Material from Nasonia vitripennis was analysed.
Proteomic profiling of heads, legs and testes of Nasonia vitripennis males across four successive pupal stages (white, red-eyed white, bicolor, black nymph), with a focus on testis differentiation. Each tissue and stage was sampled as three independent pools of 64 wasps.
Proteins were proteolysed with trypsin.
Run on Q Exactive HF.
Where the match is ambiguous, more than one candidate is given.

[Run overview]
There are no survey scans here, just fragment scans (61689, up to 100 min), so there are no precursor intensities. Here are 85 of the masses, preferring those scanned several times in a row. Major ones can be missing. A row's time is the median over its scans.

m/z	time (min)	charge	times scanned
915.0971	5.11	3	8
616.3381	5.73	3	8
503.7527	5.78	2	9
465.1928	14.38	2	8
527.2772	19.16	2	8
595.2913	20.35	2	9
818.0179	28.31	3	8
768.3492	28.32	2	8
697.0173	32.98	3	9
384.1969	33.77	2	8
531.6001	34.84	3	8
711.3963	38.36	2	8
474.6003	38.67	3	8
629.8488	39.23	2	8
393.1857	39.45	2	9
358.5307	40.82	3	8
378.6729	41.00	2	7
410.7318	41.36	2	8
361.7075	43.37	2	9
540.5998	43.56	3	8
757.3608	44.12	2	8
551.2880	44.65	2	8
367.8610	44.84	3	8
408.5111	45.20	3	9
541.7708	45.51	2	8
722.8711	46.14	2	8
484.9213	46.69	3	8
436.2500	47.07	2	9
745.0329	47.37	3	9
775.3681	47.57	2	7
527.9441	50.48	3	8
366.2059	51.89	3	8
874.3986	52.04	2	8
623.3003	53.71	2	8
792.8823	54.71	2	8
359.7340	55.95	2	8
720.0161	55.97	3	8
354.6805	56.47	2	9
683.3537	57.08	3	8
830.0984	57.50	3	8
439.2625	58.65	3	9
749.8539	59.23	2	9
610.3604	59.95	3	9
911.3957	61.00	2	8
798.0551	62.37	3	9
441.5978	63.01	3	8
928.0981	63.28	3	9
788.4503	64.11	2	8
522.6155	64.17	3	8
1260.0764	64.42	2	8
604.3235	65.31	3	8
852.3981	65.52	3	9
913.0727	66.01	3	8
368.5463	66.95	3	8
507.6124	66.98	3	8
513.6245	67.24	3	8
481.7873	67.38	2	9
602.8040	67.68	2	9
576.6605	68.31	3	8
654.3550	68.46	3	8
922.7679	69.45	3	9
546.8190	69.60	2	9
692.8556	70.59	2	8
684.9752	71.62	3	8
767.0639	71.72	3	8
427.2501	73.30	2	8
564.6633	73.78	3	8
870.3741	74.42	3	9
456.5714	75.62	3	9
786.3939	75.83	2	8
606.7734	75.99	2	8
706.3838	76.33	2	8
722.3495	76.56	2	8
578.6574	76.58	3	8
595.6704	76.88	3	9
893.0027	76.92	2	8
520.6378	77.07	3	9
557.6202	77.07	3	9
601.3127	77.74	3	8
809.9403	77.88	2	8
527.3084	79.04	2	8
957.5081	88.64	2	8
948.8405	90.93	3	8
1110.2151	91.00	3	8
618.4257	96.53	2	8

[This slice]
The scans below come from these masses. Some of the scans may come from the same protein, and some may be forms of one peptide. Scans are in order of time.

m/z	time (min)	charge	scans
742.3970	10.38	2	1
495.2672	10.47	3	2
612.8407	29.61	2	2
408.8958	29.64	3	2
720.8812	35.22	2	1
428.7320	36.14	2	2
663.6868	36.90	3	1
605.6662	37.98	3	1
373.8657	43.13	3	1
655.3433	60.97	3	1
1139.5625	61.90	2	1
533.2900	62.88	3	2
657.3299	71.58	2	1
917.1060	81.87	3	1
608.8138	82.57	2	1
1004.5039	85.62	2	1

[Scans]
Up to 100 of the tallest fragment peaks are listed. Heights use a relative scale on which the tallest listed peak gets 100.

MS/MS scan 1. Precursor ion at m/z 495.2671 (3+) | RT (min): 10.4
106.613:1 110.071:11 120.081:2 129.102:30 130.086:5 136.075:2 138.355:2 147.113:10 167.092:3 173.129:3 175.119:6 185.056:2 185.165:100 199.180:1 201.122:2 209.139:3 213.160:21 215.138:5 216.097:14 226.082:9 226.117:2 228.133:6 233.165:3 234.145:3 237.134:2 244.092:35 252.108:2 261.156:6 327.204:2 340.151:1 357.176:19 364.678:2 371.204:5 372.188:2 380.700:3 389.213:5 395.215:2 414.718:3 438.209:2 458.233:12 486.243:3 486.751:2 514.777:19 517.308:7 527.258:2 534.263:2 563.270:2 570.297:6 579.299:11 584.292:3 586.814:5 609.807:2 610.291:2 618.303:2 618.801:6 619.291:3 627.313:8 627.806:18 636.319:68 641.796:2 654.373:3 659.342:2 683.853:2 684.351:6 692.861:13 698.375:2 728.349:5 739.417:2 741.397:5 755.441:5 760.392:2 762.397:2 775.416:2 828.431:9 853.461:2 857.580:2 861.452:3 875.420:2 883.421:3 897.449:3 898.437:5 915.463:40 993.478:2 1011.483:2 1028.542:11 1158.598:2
Peak annotations: a2 (185.165); y11^2 (636.319); y8 (915.463); internal NE (244.092); y1-H2O (129.102); b2 (213.160); internal INE (357.176); y9^2 (514.777); y11-NH3^2 (627.806); internal NE-CO (216.097); y12^2 (692.861); y8^2 (458.233); y9 (1028.542); imm H (110.071); y10^2 (579.299); y1 (147.113); y7 (828.431); internal NE-H2O (226.082); y11-H2O^2 (627.313); y4 (517.308); internal IN (228.133); y10-H2O^2 (570.297); y12-NH3^2 (684.351); y2 (261.156); y6 (741.397); y6^2 (371.204); y1-NH3 (130.086); y3 (389.213); y8-NH3 (898.437); y5 (654.373); y8-H2O (897.449); y7^2 (414.718); internal IS-CO (173.129); y12-H2O^2 (683.853); y3-NH3 (372.188); b3 (327.204); internal IS (201.122)
Suggested sequence: VINEISSSHKQNK
Chance of being right: 0.99
Protein: Xaa-Pro aminopeptidase ApepP (100115136, A0A7M7G1Z4)

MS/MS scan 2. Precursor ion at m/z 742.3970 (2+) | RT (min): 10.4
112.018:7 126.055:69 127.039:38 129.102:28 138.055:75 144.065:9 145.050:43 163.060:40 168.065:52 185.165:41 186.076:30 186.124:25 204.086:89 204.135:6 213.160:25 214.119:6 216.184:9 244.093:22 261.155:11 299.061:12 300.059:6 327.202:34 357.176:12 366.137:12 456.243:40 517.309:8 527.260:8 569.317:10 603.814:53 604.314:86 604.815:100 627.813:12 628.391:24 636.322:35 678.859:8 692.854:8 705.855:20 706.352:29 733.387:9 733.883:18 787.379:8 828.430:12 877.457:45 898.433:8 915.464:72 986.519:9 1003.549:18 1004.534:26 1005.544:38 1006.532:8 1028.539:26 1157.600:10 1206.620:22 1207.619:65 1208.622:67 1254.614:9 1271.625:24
Same neutral mass as scan 1, in a different charge state and at about the same time. Recurring here: that scan's b3, y2, y4, y7, y8, y9, y11^2 and y12^2.
Peak annotations: y8 (915.464); b11-NH3^2 (603.814); a2 (185.165); b4 (456.243); y11^2 (636.322); b3 (327.202); y1-H2O (129.102); y9 (1028.539); b2 (213.160); y11 (1271.625); b11-NH3 (1206.620); precursor-NH3^2 (733.883); y11-NH3^2 (627.813); internal INE (357.176); y7 (828.430); y2 (261.155); y10 (1157.600); precursor-H2O^2 (733.387); y11-NH3 (1254.614); y8-NH3 (898.433); y12^2 (692.854); y4 (517.309)
Suggested sequence: VINEISSSHKQNK
Chance of being right: 0.99
Protein: Xaa-Pro aminopeptidase ApepP (100115136, A0A7M7G1Z4)

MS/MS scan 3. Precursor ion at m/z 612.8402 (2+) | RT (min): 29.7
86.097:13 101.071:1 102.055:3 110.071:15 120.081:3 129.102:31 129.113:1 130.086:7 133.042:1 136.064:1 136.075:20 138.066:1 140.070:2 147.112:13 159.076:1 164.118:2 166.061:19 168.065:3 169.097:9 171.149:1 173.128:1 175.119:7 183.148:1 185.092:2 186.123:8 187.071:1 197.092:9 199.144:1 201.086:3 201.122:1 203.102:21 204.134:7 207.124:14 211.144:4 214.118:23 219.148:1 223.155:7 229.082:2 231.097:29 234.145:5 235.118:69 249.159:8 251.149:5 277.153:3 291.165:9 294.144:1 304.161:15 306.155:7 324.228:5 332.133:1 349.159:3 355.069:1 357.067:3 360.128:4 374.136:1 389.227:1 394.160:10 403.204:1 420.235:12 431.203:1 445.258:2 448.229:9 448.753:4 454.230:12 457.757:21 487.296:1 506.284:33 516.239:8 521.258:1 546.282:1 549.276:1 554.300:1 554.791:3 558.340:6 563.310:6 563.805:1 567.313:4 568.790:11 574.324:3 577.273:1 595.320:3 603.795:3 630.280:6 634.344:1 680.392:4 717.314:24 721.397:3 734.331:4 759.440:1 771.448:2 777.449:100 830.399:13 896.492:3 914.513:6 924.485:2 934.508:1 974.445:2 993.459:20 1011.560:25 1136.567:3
Peak annotations: y7 (777.449); internal PH (235.118); y9^2 (506.284); y1-H2O (129.102); y9 (1011.560); b2 (214.118); y8^2 (457.757); imm Y (136.075); imm H (110.071); internal PH-CO (207.124); imm L/I (86.097); y1 (147.112); y4 (454.230); a4 (420.235); y3 (291.165); b2-NH3 (197.092); b4 (448.229); a2 (186.123); internal IY-CO (249.159); y1-NH3 (130.086); y2 (204.134); y8 (914.513); y10^2 (563.310); internal PHPLI (558.340); internal PLI (324.228); y8-H2O^2 (448.753); internal PL (211.144); y5 (567.313); y6 (680.392); internal NPH (349.159); internal IY (277.153); y8-H2O (896.492); internal PLIYS (574.324); internal PHPLIY (721.397); y10-NH3^2 (554.791); internal PHPL (445.258); b7 (771.448); y7-H2O (759.440); y10-H2O^2 (554.300); b8 (934.508); b4-NH3 (431.203); b3-NH3 (294.144); internal PL-CO (183.148); y7^2 (389.227)
Suggested sequence: VNPHPLIYSGK
Chance of being right: 0.99
Protein: Xaa-Pro aminopeptidase ApepP (100115136, A0A7M7G1Z4)
Likely interfering peptide: TEYLSNPDER (2+, m/z 612.28): y1 (175.119); b2 (231.097); y2 (304.161); b3 (394.160); y4 (516.239); y5 (630.280); y6 (717.314); y7 (830.399); y8 (993.459)

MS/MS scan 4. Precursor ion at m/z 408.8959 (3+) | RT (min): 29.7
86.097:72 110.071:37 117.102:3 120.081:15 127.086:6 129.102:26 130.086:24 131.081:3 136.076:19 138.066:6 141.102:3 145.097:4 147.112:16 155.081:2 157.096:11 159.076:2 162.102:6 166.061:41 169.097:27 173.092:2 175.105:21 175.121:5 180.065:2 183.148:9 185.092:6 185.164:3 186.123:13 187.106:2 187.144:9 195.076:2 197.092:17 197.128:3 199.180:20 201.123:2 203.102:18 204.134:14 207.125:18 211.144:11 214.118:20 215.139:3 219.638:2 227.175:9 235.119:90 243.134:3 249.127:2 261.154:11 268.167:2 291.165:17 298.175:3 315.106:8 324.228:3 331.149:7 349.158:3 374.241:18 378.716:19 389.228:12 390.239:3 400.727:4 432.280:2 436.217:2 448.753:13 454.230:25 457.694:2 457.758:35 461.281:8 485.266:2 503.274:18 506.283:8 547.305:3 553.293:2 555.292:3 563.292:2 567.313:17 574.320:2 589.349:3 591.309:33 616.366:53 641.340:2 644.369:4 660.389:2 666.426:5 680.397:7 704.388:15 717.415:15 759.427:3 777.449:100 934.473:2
The same neutral mass as scan 3, in a different charge state and at about the same time. Shared peaks include that scan's y3, y4, y5, y6, y7, y7^2, y8^2 and y9^2.
Peak annotations: y7 (777.449); internal PH (235.119); imm L/I (86.097); imm H (110.071); y8^2 (457.758); y1-H2O (129.102); y4 (454.230); y1-NH3 (130.086); b2 (214.118); internal LI-CO (199.180); imm Y (136.076); internal PH-CO (207.125); b2-NH3 (197.092); y5 (567.313); y3 (291.165); y1 (147.112); y2 (204.134); a2 (186.123); y8-H2O^2 (448.753); y7^2 (389.228); internal PL (211.144); internal PL-CO (183.148); internal LI (227.175); y9^2 (506.283); y6 (680.397); internal PLI (324.228); internal LIY (390.239); b6-NH3 (641.340); y4-H2O (436.217); y2-NH3 (187.106); internal PLIYS (574.320)
Suggested sequence: VNPHPLIYSGK
Chance of being right: 0.99
Protein: Xaa-Pro aminopeptidase ApepP (100115136, A0A7M7G1Z4)
Likely interfering peptide: TTLELGGK (2+, m/z 409.73): b2 (203.102); y3 (261.154); y4 (374.241); y6 (616.366); y7 (717.415)

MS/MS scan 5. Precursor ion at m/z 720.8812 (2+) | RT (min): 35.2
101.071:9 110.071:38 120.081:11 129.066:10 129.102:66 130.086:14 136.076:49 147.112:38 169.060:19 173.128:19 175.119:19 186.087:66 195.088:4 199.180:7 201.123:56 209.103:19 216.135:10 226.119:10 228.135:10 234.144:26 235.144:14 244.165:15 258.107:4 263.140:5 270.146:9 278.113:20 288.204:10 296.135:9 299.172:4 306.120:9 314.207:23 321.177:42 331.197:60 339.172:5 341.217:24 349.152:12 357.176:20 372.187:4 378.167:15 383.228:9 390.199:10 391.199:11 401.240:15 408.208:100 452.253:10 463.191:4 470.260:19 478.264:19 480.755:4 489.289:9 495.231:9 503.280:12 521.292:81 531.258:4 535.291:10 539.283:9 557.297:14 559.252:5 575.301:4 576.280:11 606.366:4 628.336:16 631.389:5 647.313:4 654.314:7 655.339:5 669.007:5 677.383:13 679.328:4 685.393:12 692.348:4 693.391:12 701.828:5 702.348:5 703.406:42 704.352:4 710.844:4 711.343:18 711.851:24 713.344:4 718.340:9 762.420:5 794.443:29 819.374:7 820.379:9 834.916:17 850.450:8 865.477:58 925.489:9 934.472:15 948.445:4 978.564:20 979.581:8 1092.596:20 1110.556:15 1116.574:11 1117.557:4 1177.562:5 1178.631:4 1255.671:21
Peak annotations: b2 (186.087); y1-H2O (129.102); y3 (331.197); y8 (865.477); imm Y (136.076); y1 (147.112); y7 (794.443); y2 (234.144); y11 (1255.671); y9 (978.564); y10 (1092.596); y4 (478.264); b2-NH3 (169.060); y11^2 (628.336); b10 (1110.556); y1-NH3 (130.086); b3 (349.152); y6 (693.391); imm F (120.081); b5 (576.280); internal YNL (391.199); y2-H2O (216.135); imm Q (101.071); b5-NH3 (559.252); b4 (463.191); internal NLA (299.172); y5 (606.366); b6 (647.313)
Suggested sequence: GQYNLATSKFPSK
Chance of being right: 0.99
Protein: Xaa-Pro aminopeptidase ApepP (100115136, A0A7M7G1Z4)

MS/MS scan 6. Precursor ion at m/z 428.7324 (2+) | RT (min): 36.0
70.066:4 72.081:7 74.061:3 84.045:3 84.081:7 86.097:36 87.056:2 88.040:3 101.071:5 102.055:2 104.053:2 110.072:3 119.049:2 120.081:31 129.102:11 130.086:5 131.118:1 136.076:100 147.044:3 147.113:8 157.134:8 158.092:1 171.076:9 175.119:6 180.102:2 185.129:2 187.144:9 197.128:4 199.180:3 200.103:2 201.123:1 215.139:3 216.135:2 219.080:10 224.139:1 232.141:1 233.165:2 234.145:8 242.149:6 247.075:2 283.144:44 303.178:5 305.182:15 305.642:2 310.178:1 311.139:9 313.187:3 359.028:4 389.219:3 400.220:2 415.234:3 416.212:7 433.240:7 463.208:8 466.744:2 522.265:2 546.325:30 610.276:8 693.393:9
Peak annotations: imm Y (136.076); a2 (283.144); imm L/I (86.097); imm F (120.081); y5 (546.325); y3 (305.182); y1-H2O (129.102); y6 (693.393); b2 (311.139); y1 (147.113); y2 (234.145); imm K-NH3 (84.081); y4 (433.240); y4-NH3 (416.212); internal LQ (242.149); imm Q (101.071); y1-NH3 (130.086); y4-H2O (415.234); internal LQA (313.187); internal FLQ (389.219); imm Q-NH3 (84.045); internal QA (200.103); y2-H2O (216.135); internal LQAS (400.220)
Suggested sequence: YFLQASK
Chance of being right: 0.99
Protein: Xaa-Pro aminopeptidase ApepP (100115136, A0A7M7G1Z4)

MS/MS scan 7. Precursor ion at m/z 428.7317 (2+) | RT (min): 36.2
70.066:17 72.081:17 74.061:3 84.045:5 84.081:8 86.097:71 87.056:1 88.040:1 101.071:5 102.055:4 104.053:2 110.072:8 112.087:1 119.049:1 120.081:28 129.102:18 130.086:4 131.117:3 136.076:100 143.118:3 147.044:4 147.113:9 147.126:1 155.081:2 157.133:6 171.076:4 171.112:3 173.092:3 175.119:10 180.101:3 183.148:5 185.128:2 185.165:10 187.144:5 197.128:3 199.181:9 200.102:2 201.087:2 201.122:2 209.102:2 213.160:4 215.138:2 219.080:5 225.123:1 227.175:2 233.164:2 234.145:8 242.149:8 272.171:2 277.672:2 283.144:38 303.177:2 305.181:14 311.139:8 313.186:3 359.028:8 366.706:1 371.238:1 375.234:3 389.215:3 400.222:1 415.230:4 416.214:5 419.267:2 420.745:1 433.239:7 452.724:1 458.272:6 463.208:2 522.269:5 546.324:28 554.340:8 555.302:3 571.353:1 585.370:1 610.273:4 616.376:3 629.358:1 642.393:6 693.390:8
The same precursor as scan 6 and at about the same time. The peaks in common include that scan's b2, y1, y2, y3, y4, y5 and y6.
Peak annotations: imm Y (136.076); imm L/I (86.097); a2 (283.144); y5 (546.324); imm F (120.081); y1-H2O (129.102); y3 (305.181); y1 (147.113); imm K-NH3 (84.081); b2 (311.139); internal LQ (242.149); y6 (693.390); y2 (234.145); y4 (433.239); imm Q-NH3 (84.045); imm Q (101.071); y4-NH3 (416.214); y1-NH3 (130.086); y4-H2O (415.230); internal LQA (313.186); internal QA (200.102); internal LQAS (400.222)
Suggested sequence: YFLQASK
Chance of being right: 0.99
Protein: Xaa-Pro aminopeptidase ApepP (100115136, A0A7M7G1Z4)

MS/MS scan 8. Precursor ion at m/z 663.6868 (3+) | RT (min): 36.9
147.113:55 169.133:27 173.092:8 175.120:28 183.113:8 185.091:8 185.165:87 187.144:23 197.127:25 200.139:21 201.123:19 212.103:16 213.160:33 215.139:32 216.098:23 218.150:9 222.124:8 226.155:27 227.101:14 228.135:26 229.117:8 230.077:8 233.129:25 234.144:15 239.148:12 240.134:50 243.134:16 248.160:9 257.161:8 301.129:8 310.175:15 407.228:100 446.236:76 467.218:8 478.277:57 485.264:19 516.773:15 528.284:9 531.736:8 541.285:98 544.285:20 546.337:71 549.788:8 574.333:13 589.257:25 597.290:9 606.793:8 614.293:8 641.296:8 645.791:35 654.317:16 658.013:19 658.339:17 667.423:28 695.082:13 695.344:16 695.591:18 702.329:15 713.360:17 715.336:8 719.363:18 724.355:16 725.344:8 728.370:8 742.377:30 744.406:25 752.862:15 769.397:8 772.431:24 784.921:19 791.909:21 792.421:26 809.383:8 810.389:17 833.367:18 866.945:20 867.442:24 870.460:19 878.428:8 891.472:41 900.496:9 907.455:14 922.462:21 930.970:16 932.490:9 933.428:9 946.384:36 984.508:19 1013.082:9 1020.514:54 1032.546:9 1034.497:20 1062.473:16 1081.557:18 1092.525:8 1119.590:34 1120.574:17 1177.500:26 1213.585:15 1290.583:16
Peak annotations: y3 (407.228); b9-NH3^2 (541.285); y7^2 (446.236); y1 (147.113); y8 (1020.514); b2-NH3 (240.134); y7 (891.472); y9 (1119.590); b6 (742.377); y6 (744.406); y14^2+i (867.442); b13^2 (791.909); y15-NH3^2 (922.462); y14^2 (866.945); y4 (544.285); b7 (870.460); precursor-NH3^3 (658.013); b8^2 (485.264); b9-NH3 (1081.557); b11-NH3^2 (658.339); b6-H2O (724.355); y15^2 (930.970); y2 (310.175); b2-H2O (239.148); b6-NH3 (725.344); b9^2 (549.788); b2 (257.161)
Suggested sequence: KQLNEEKVEFSIHPYK
Chance of being right: 0.99
Protein: Xaa-Pro aminopeptidase ApepP (100115136, A0A7M7G1Z4)

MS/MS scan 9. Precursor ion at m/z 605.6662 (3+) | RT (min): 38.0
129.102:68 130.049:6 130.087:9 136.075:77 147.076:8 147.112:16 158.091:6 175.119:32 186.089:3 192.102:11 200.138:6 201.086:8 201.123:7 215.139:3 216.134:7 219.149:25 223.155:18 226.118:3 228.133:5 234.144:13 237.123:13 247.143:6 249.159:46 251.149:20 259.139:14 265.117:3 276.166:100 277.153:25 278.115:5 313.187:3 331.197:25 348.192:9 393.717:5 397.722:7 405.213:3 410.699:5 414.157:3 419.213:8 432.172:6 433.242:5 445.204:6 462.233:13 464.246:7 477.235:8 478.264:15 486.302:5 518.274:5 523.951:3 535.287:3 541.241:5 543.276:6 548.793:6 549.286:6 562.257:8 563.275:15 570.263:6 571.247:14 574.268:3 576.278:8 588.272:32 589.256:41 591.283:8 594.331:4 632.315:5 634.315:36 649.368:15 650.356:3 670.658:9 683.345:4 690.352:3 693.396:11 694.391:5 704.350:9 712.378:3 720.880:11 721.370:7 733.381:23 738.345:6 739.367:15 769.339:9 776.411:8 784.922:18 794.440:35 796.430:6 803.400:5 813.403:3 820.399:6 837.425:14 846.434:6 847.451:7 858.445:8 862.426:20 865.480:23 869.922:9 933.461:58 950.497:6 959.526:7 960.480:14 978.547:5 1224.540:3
Against scan 5, the neutral mass is about 374.23 Da heavier. Shared peaks include that scan's y1, y2, y3, y4, y6, y7, y8 and y9. Shifted by that mass: scan 5's b4 to 837.425 (b7 here), b5 to 950.497 (b8 here).
Peak annotations: imm Y (136.075); y1-H2O (129.102); y7 (794.440); a2 (219.149); y3 (331.197); y8 (865.480); y14^2 (784.922); y1 (147.112); y4 (478.264); b7 (837.425); internal YNLA (462.233); y2 (234.144); y13^2 (720.880); y6 (693.396); y1-NH3 (130.087); y15^2 (858.445); b7^2 (419.213); y14-NH3^2 (776.411); internal TSKF (464.246); y2-H2O (216.134); y8-H2O (847.451); y7^2 (397.722); b2 (247.143); b8 (950.497); b7-NH3 (820.399); y9 (978.547); b7-NH3^2 (410.699); y8^2 (433.242); y3-H2O (313.187)
Suggested sequence: VFKGQYNLATSKFPSK
Chance of being right: 0.99
Protein: Xaa-Pro aminopeptidase ApepP (100115136, A0A7M7G1Z4)
Likely interfering peptide: YLAEVATGETR (2+, m/z 605.31): y1 (175.119); y2 (276.166); b2 (277.153); b3 (348.192); b4 (477.235); y5 (563.275); y6 (634.315); y7 (733.381); y8 (862.426); y9 (933.461)

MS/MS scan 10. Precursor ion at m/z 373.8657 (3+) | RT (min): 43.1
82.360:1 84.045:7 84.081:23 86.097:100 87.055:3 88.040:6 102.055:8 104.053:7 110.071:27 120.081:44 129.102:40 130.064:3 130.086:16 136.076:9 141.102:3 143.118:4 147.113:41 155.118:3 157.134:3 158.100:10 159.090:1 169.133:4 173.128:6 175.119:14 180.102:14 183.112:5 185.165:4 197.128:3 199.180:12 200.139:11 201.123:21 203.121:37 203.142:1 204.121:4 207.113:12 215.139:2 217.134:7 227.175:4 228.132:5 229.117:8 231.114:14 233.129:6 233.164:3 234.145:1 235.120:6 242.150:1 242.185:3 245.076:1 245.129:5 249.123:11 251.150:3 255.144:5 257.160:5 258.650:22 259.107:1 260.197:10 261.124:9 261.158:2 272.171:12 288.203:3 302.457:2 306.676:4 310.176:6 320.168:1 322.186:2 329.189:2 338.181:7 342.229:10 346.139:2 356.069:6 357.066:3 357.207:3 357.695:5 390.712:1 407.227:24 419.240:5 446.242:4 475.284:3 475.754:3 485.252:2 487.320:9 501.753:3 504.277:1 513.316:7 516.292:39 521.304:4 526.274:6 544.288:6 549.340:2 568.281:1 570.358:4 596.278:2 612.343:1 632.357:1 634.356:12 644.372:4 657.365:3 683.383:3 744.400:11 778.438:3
Relative to scan 8, this peptide measures about 869.46 Da lighter. Recurring here: that scan's y1, y2, y3, y4, y6 and y7^2.
Peak annotations: imm L/I (86.097); imm F (120.081); y1 (147.113); y1-H2O (129.102); imm H (110.071); y3 (407.227); imm K-NH3 (84.081); a2 (201.123); y1-NH3 (130.086); y6 (744.400); imm Y (136.076); imm E (102.055); b2 (229.117); internal SIH (338.181); imm E-H2O (84.045); y4-H2O (526.274); y2 (310.176); y4 (544.288); y3^2 (204.121); y7^2 (446.242); y8-H2O^2 (501.753); y5 (657.365); y5^2 (329.189); internal FSIH (485.252)
Suggested sequence: VEFSIHPYK
Chance of being right: 0.99
Protein: Xaa-Pro aminopeptidase ApepP (100115136, A0A7M7G1Z4)

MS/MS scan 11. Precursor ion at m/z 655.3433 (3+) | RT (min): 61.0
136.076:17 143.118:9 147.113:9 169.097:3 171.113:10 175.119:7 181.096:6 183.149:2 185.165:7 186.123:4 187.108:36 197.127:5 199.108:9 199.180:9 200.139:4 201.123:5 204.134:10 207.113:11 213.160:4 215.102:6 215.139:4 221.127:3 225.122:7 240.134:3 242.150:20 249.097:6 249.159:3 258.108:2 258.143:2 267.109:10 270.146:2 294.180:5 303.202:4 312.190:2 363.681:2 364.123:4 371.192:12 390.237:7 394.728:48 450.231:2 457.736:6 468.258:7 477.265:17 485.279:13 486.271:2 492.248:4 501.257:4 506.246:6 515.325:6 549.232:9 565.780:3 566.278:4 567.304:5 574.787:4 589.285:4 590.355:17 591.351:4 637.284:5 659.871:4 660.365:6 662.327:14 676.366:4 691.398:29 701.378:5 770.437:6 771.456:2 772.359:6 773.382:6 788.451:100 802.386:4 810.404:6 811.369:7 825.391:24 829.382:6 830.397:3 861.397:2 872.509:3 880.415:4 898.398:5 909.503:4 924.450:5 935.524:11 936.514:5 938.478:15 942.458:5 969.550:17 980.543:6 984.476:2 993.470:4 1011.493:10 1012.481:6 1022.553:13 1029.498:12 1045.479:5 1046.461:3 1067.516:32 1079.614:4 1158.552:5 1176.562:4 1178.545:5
Peak annotations: y8 (788.451); y8^2 (394.728); y2-NH3 (187.108); y7 (691.398); imm Y (136.076); y5 (477.265); y6 (590.355); y10 (1022.553); b9 (1029.498); y9 (935.524); b9-H2O (1011.493); y2 (204.134); b2 (267.109); internal GL (171.113); internal PT (199.108); y1 (147.113); internal GL-CO (143.118); y4 (390.237); b7-H2O (811.369); y9^2 (468.258); b7 (829.382); internal PT-H2O (181.096); y8-H2O (770.437); b2-H2O (249.097); b9-H2O^2 (506.246); b6 (772.359); b9-NH3 (1012.481); b8-H2O (924.450); b8 (942.458); b10-H2O (1158.552); internal PTI-H2O (294.180); internal LS (201.123); internal TI-H2O (197.127); y3 (303.202); b10 (1176.562); b3-H2O (364.123); internal TI (215.139); y2-H2O (186.123); internal GLS-H2O (240.134); internal PTI (312.190); internal GLS (258.143)
Suggested sequence: EHDKYVGLSFPTISSVGK
Chance of being right: 0.99
Protein: Xaa-Pro aminopeptidase ApepP (100115136, A0A7M7G1Z4)

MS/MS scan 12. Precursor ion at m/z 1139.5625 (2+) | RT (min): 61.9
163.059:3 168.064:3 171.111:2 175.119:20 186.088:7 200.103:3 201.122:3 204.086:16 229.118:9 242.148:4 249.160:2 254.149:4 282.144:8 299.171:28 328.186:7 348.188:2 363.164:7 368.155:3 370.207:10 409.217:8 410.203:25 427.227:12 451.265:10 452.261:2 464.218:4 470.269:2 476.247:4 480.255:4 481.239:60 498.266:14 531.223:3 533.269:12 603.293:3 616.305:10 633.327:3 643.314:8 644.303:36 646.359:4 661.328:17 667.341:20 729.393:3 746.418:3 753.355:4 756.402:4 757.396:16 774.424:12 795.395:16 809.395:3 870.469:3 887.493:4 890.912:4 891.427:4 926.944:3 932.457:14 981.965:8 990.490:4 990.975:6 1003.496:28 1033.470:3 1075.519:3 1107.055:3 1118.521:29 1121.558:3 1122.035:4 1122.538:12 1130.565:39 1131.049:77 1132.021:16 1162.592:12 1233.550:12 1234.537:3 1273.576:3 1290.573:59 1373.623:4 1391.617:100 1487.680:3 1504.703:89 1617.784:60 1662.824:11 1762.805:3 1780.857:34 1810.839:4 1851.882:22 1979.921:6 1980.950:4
Peak annotations: y12 (1391.617); y13 (1504.703); precursor-NH3^2 (1131.049); b5-NH3 (481.239); y14 (1617.784); y11 (1290.573); precursor-H2O^2 (1130.565); b6-NH3 (644.303); y15 (1780.857); y9 (1118.521); y8 (1003.496); b3 (299.171); b4-NH3 (410.203); y16 (1851.882); y1 (175.119); y5 (667.341); b6 (661.328); b7-NH3 (757.396); y6 (795.395); y7 (932.457); b5 (498.266); y10 (1233.550); b7 (774.424); b4 (427.227); y3 (451.265); internal GIQA (370.207); b3-NH3 (282.144); b4-H2O (409.217); y17-NH3^2 (981.965); b6-H2O (643.314); internal QAY (363.164); b2 (186.088); y17 (1979.921); b7-H2O (756.402); b8 (887.493); y12-H2O (1373.623); internal IQ (242.148); internal IQAY (476.247); b5-H2O (480.255); b17-NH3 (1810.839); a7 (746.418); b8-NH3 (870.469); y19^2 (1075.519); internal QA (200.103); y13-NH3 (1487.680); y14^2 (809.395); internal AYI (348.188); a5 (470.269); internal GI (171.111)
Suggested sequence: QGIQAYIITGDDAHQSEYIR
Chance of being right: 0.99
Protein: Xaa-Pro aminopeptidase ApepP (100115136, A0A7M7G1Z4)

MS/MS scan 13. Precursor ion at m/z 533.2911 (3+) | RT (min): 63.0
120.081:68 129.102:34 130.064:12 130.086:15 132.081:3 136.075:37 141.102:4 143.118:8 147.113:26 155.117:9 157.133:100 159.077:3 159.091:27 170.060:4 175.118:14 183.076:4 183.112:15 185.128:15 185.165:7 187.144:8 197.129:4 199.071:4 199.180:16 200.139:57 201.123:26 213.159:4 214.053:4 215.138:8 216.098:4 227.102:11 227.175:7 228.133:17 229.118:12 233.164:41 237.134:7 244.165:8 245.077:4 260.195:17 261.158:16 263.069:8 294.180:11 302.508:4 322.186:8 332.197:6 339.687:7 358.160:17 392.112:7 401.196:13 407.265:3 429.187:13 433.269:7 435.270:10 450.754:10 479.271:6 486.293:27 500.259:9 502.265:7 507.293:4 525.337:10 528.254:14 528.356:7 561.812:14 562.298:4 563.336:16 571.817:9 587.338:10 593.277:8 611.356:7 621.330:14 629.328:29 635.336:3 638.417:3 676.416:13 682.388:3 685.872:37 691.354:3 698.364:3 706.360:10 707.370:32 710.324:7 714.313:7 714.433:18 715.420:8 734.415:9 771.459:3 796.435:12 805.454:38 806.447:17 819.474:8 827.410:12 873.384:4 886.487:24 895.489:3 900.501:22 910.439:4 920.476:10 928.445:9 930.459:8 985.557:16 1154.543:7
Peak annotations: a2 (200.139); y11^2 (685.872); y1-H2O (129.102); y10^2 (629.328); imm W (159.091); y1 (147.113); y7 (900.501); internal IDE (358.160); b2 (228.133); y1-NH3 (130.086); y7^2 (450.754); y9^2 (571.817); y2 (244.165); y4 (528.356); y8^2 (507.293); b6 (698.364)
Suggested sequence: NLIDEIWGEKRPK
Chance of being right: 0.90
Protein: Xaa-Pro aminopeptidase ApepP (100115136, A0A7M7G1Z4)
Likely interfering peptide: AIGSFHVDAITPEIK (3+, m/z 533.29): b2 (185.128); y2 (260.195); y4 (486.293); y5 (587.338); y7 (771.459); y8 (886.487); y9 (985.557)

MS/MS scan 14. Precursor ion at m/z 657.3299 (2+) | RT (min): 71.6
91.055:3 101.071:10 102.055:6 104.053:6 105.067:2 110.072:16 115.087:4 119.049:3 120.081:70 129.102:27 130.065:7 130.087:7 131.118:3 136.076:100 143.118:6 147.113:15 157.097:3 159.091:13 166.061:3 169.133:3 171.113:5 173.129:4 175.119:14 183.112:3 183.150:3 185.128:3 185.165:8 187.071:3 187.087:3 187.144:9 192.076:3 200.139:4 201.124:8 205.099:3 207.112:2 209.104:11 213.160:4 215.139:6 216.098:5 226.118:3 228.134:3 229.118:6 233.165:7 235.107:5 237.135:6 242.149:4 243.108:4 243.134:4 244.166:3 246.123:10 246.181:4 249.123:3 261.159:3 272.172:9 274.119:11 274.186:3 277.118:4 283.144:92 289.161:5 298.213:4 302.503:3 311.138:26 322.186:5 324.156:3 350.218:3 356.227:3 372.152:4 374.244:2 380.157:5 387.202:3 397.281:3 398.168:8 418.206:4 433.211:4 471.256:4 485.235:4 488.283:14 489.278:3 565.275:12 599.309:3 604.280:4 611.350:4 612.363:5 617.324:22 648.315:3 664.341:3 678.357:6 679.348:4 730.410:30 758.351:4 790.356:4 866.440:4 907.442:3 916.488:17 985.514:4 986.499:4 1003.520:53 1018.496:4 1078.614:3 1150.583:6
Peak annotations: imm Y (136.076); a2 (283.144); imm F (120.081); y8 (1003.520); y6 (730.410); y1-H2O (129.102); b2 (311.138); y5 (617.324); y7 (916.488); y1 (147.113); y4 (488.283); imm W (159.091); internal SW (274.119); imm Q (101.071); internal SW-CO (246.123); b3 (398.168); y1-NH3 (130.087); imm E (102.055); y9 (1150.583); internal LE-CO (215.139); b3-H2O (380.157); internal FS (235.107); internal LENQ (485.235); internal NQ (243.108); internal ENQ (372.152); y2 (246.181); y8-NH3 (986.499); y4-NH3 (471.256); internal QV-CO (200.139); internal LE (243.134); y8-H2O (985.514); internal QV (228.134); y5-H2O (599.309); internal SWL (387.202); y3-H2O (356.227); y3 (374.244); internal FS-CO (207.112)
Suggested sequence: YFSWLENQVK
Chance of being right: 0.99
Protein: Xaa-Pro aminopeptidase ApepP (100115136, A0A7M7G1Z4)

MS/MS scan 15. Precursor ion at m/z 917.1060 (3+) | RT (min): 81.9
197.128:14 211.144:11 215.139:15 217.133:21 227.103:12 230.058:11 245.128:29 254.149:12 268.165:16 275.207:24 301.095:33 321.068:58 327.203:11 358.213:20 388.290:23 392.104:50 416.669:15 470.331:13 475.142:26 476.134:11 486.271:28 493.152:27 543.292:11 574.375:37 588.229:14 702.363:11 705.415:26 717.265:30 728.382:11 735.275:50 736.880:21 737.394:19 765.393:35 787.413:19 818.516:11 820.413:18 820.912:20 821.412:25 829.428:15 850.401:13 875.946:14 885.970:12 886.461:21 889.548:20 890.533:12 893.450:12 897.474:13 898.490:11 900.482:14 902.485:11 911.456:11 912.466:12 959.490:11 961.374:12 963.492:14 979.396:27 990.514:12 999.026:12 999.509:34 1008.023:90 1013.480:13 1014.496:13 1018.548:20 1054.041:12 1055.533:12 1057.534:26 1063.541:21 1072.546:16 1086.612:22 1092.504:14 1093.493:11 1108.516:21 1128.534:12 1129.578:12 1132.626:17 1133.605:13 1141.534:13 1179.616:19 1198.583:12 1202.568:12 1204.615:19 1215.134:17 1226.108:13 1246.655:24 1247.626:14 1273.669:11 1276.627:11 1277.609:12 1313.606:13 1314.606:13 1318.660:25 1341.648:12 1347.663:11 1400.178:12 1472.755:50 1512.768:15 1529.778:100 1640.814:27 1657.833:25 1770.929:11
Peak annotations: y13 (1529.778); y17^2 (1008.023); b2 (321.068); b3 (392.104); y12 (1472.755); b6 (735.275); y4 (574.375); y13^2 (765.393); y17-NH3^2 (999.509); b6-H2O (717.265); internal PF (245.128); internal PFLQ (486.271); y14-NH3 (1640.814); b8 (979.396); b4 (493.152); b4-H2O (475.142); y5 (705.415); y14 (1657.833); y14-NH3^2+i (821.412); y10 (1246.655); y2 (275.207); y3 (388.290); y12^2 (736.880); y18-H2O^2 (1063.541); internal PF-CO (217.133); y7 (889.548); internal PFL (358.213); y14-NH3^2 (820.912); y20^2 (1179.616); y14-H2O^2 (820.413); y21^2 (1215.134); y9 (1132.626); y18^2 (1072.546); internal TL (215.139); y14^2 (829.428); y13-NH3 (1512.768); b9 (1092.504); b5-H2O (588.229); internal TL-H2O (197.128); y15^2 (885.970); internal EP (227.103); y17-H2O^2 (999.026); b8-H2O (961.374); y15 (1770.929); y16^2 (959.490); internal PFLQG (543.292); y12-NH3^2 (728.382)
Suggested sequence: C(cam)C(cam)ATLEPFLQGPENNEALMWLKK
Chance of being right: 0.99
Protein: Xaa-Pro aminopeptidase ApepP (100115136, A0A7M7G1Z4)

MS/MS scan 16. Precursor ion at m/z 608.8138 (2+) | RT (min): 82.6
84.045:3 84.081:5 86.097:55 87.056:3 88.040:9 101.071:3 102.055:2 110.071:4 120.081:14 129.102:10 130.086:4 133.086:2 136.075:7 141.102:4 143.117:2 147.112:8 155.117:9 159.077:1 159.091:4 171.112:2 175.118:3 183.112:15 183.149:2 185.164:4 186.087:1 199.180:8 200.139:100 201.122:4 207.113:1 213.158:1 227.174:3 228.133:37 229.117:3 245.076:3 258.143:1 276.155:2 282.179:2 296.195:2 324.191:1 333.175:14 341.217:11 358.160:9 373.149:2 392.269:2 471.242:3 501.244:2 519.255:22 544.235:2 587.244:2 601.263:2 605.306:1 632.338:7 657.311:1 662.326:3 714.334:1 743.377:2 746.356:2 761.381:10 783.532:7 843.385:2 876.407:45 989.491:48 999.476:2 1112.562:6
Relative to scan 13, the neutral mass is about 381.24 Da lighter. Shared peaks include scan 13's b2 and y1. Moved by the same mass: that scan's y7 to 519.255 (y4 here).
Peak annotations: a2 (200.139); imm L/I (86.097); y8 (989.491); y7 (876.407); b2 (228.133); y4 (519.255); y3 (333.175); b3 (341.217); y1-H2O (129.102); y6 (761.381); imm D (88.040); internal IDE (358.160); internal LI-CO (199.180); y1 (147.112); y5 (632.338); imm K-NH3 (84.081); internal ID-CO (201.122); imm W (159.091); y1-NH3 (130.086); imm E-H2O (84.045); internal LI (227.174); a1 (87.056); internal DE (245.076); internal ID (229.117); internal LIDE (471.242); imm E (102.055); internal WGE (373.149); y6-H2O (743.377); y2 (276.155); internal DEIW (544.235); y4-H2O (501.244); y2-H2O (258.143); b3-NH3 (324.191)
Suggested sequence: NLIDEIWGEK
Chance of being right: 0.99
Protein: Xaa-Pro aminopeptidase ApepP (100115136, A0A7M7G1Z4)

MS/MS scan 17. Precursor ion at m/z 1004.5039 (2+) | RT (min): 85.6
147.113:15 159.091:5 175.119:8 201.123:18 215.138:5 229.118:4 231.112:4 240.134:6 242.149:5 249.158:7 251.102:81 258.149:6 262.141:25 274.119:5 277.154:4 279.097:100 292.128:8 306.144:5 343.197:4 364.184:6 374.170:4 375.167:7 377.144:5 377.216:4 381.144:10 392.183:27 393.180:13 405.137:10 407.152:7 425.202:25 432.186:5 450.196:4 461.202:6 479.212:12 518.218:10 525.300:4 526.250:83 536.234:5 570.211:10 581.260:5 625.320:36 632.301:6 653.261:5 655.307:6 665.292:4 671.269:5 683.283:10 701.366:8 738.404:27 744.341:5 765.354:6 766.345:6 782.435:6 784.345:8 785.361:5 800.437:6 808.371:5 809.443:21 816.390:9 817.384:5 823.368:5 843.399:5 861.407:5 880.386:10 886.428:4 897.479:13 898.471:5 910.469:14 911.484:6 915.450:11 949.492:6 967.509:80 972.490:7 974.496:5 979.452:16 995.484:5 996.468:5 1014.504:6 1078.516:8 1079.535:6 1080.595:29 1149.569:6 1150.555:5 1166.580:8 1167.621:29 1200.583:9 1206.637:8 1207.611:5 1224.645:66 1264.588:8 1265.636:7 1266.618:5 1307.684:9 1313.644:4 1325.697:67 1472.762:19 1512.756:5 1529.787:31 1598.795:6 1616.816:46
Peak annotations: b2 (279.097); y4 (526.250); a2 (251.102); y9 (967.509); y13 (1325.697); y12 (1224.645); y16 (1616.816); y5 (625.320); y15 (1529.787); y10 (1080.595); y11 (1167.621); b3 (392.183); y6 (738.404); y3 (425.202); y2 (262.141); y7 (809.443); y14 (1472.762); internal IS (201.123); y1 (147.113); b4 (479.212); b5-H2O (518.218); y13-H2O (1307.684); b7 (784.345); internal SGF (292.128); y12-H2O (1206.637); internal YI-CO (249.158); y16-H2O (1598.795); b7-H2O (766.345); y9-H2O (949.492); a3 (364.184); b4-H2O (461.202); y15-NH3 (1512.756); b5 (536.234); precursor-H2O^2 (995.484); y12-NH3 (1207.611); b8-H2O (823.368); internal GFT (306.144); internal SGF-H2O (274.119); internal LGTA (343.197); b6-H2O (665.292); internal YI (277.154); b3-H2O (374.170)
Suggested sequence: DYISGFTGSLGTALVTYDK
Chance of being right: 0.99
Protein: Xaa-Pro aminopeptidase ApepP (100115136, A0A7M7G1Z4)

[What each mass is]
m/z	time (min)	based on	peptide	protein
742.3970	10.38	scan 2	VINEISSSHKQNK	Xaa-Pro aminopeptidase ApepP (A0A7M7G1Z4)
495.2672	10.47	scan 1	VINEISSSHKQNK	Xaa-Pro aminopeptidase ApepP (A0A7M7G1Z4)
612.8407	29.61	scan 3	VNPHPLIYSGK	Xaa-Pro aminopeptidase ApepP (A0A7M7G1Z4)
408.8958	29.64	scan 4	VNPHPLIYSGK	Xaa-Pro aminopeptidase ApepP (A0A7M7G1Z4)
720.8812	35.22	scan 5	GQYNLATSKFPSK	Xaa-Pro aminopeptidase ApepP (A0A7M7G1Z4)
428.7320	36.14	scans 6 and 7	YFLQASK	Xaa-Pro aminopeptidase ApepP (A0A7M7G1Z4)
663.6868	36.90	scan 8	KQLNEEKVEFSIHPYK	Xaa-Pro aminopeptidase ApepP (A0A7M7G1Z4)
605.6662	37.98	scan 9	VFKGQYNLATSKFPSK	Xaa-Pro aminopeptidase ApepP (A0A7M7G1Z4)
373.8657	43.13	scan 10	VEFSIHPYK	Xaa-Pro aminopeptidase ApepP (A0A7M7G1Z4)
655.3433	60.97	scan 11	EHDKYVGLSFPTISSVGK	Xaa-Pro aminopeptidase ApepP (A0A7M7G1Z4)
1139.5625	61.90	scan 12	QGIQAYIITGDDAHQSEYIR	Xaa-Pro aminopeptidase ApepP (A0A7M7G1Z4)
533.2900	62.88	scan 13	NLIDEIWGEKRPK	Xaa-Pro aminopeptidase ApepP (A0A7M7G1Z4)
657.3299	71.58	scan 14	YFSWLENQVK	Xaa-Pro aminopeptidase ApepP (A0A7M7G1Z4)
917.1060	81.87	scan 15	C(cam)C(cam)ATLEPFLQGPENNEALMWLKK	Xaa-Pro aminopeptidase ApepP (A0A7M7G1Z4)
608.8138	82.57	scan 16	NLIDEIWGEK	Xaa-Pro aminopeptidase ApepP (A0A7M7G1Z4)
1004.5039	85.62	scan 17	DYISGFTGSLGTALVTYDK	Xaa-Pro aminopeptidase ApepP (A0A7M7G1Z4)

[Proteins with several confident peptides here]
- Scans 1, 2, 3, 4, 5, 6, 7, 8, 9, 10, 11, 12, 13, 14, 15, 16 and 17: 14 peptides of Xaa-Pro aminopeptidase ApepP (100115136, A0A7M7G1Z4). These scans cover residues 24-43, 50-68, 77-83, 150-162, 168-178, 250-265, 270-282, 338-347, 367-384, 442-457 and 588-610 of its 617 residues.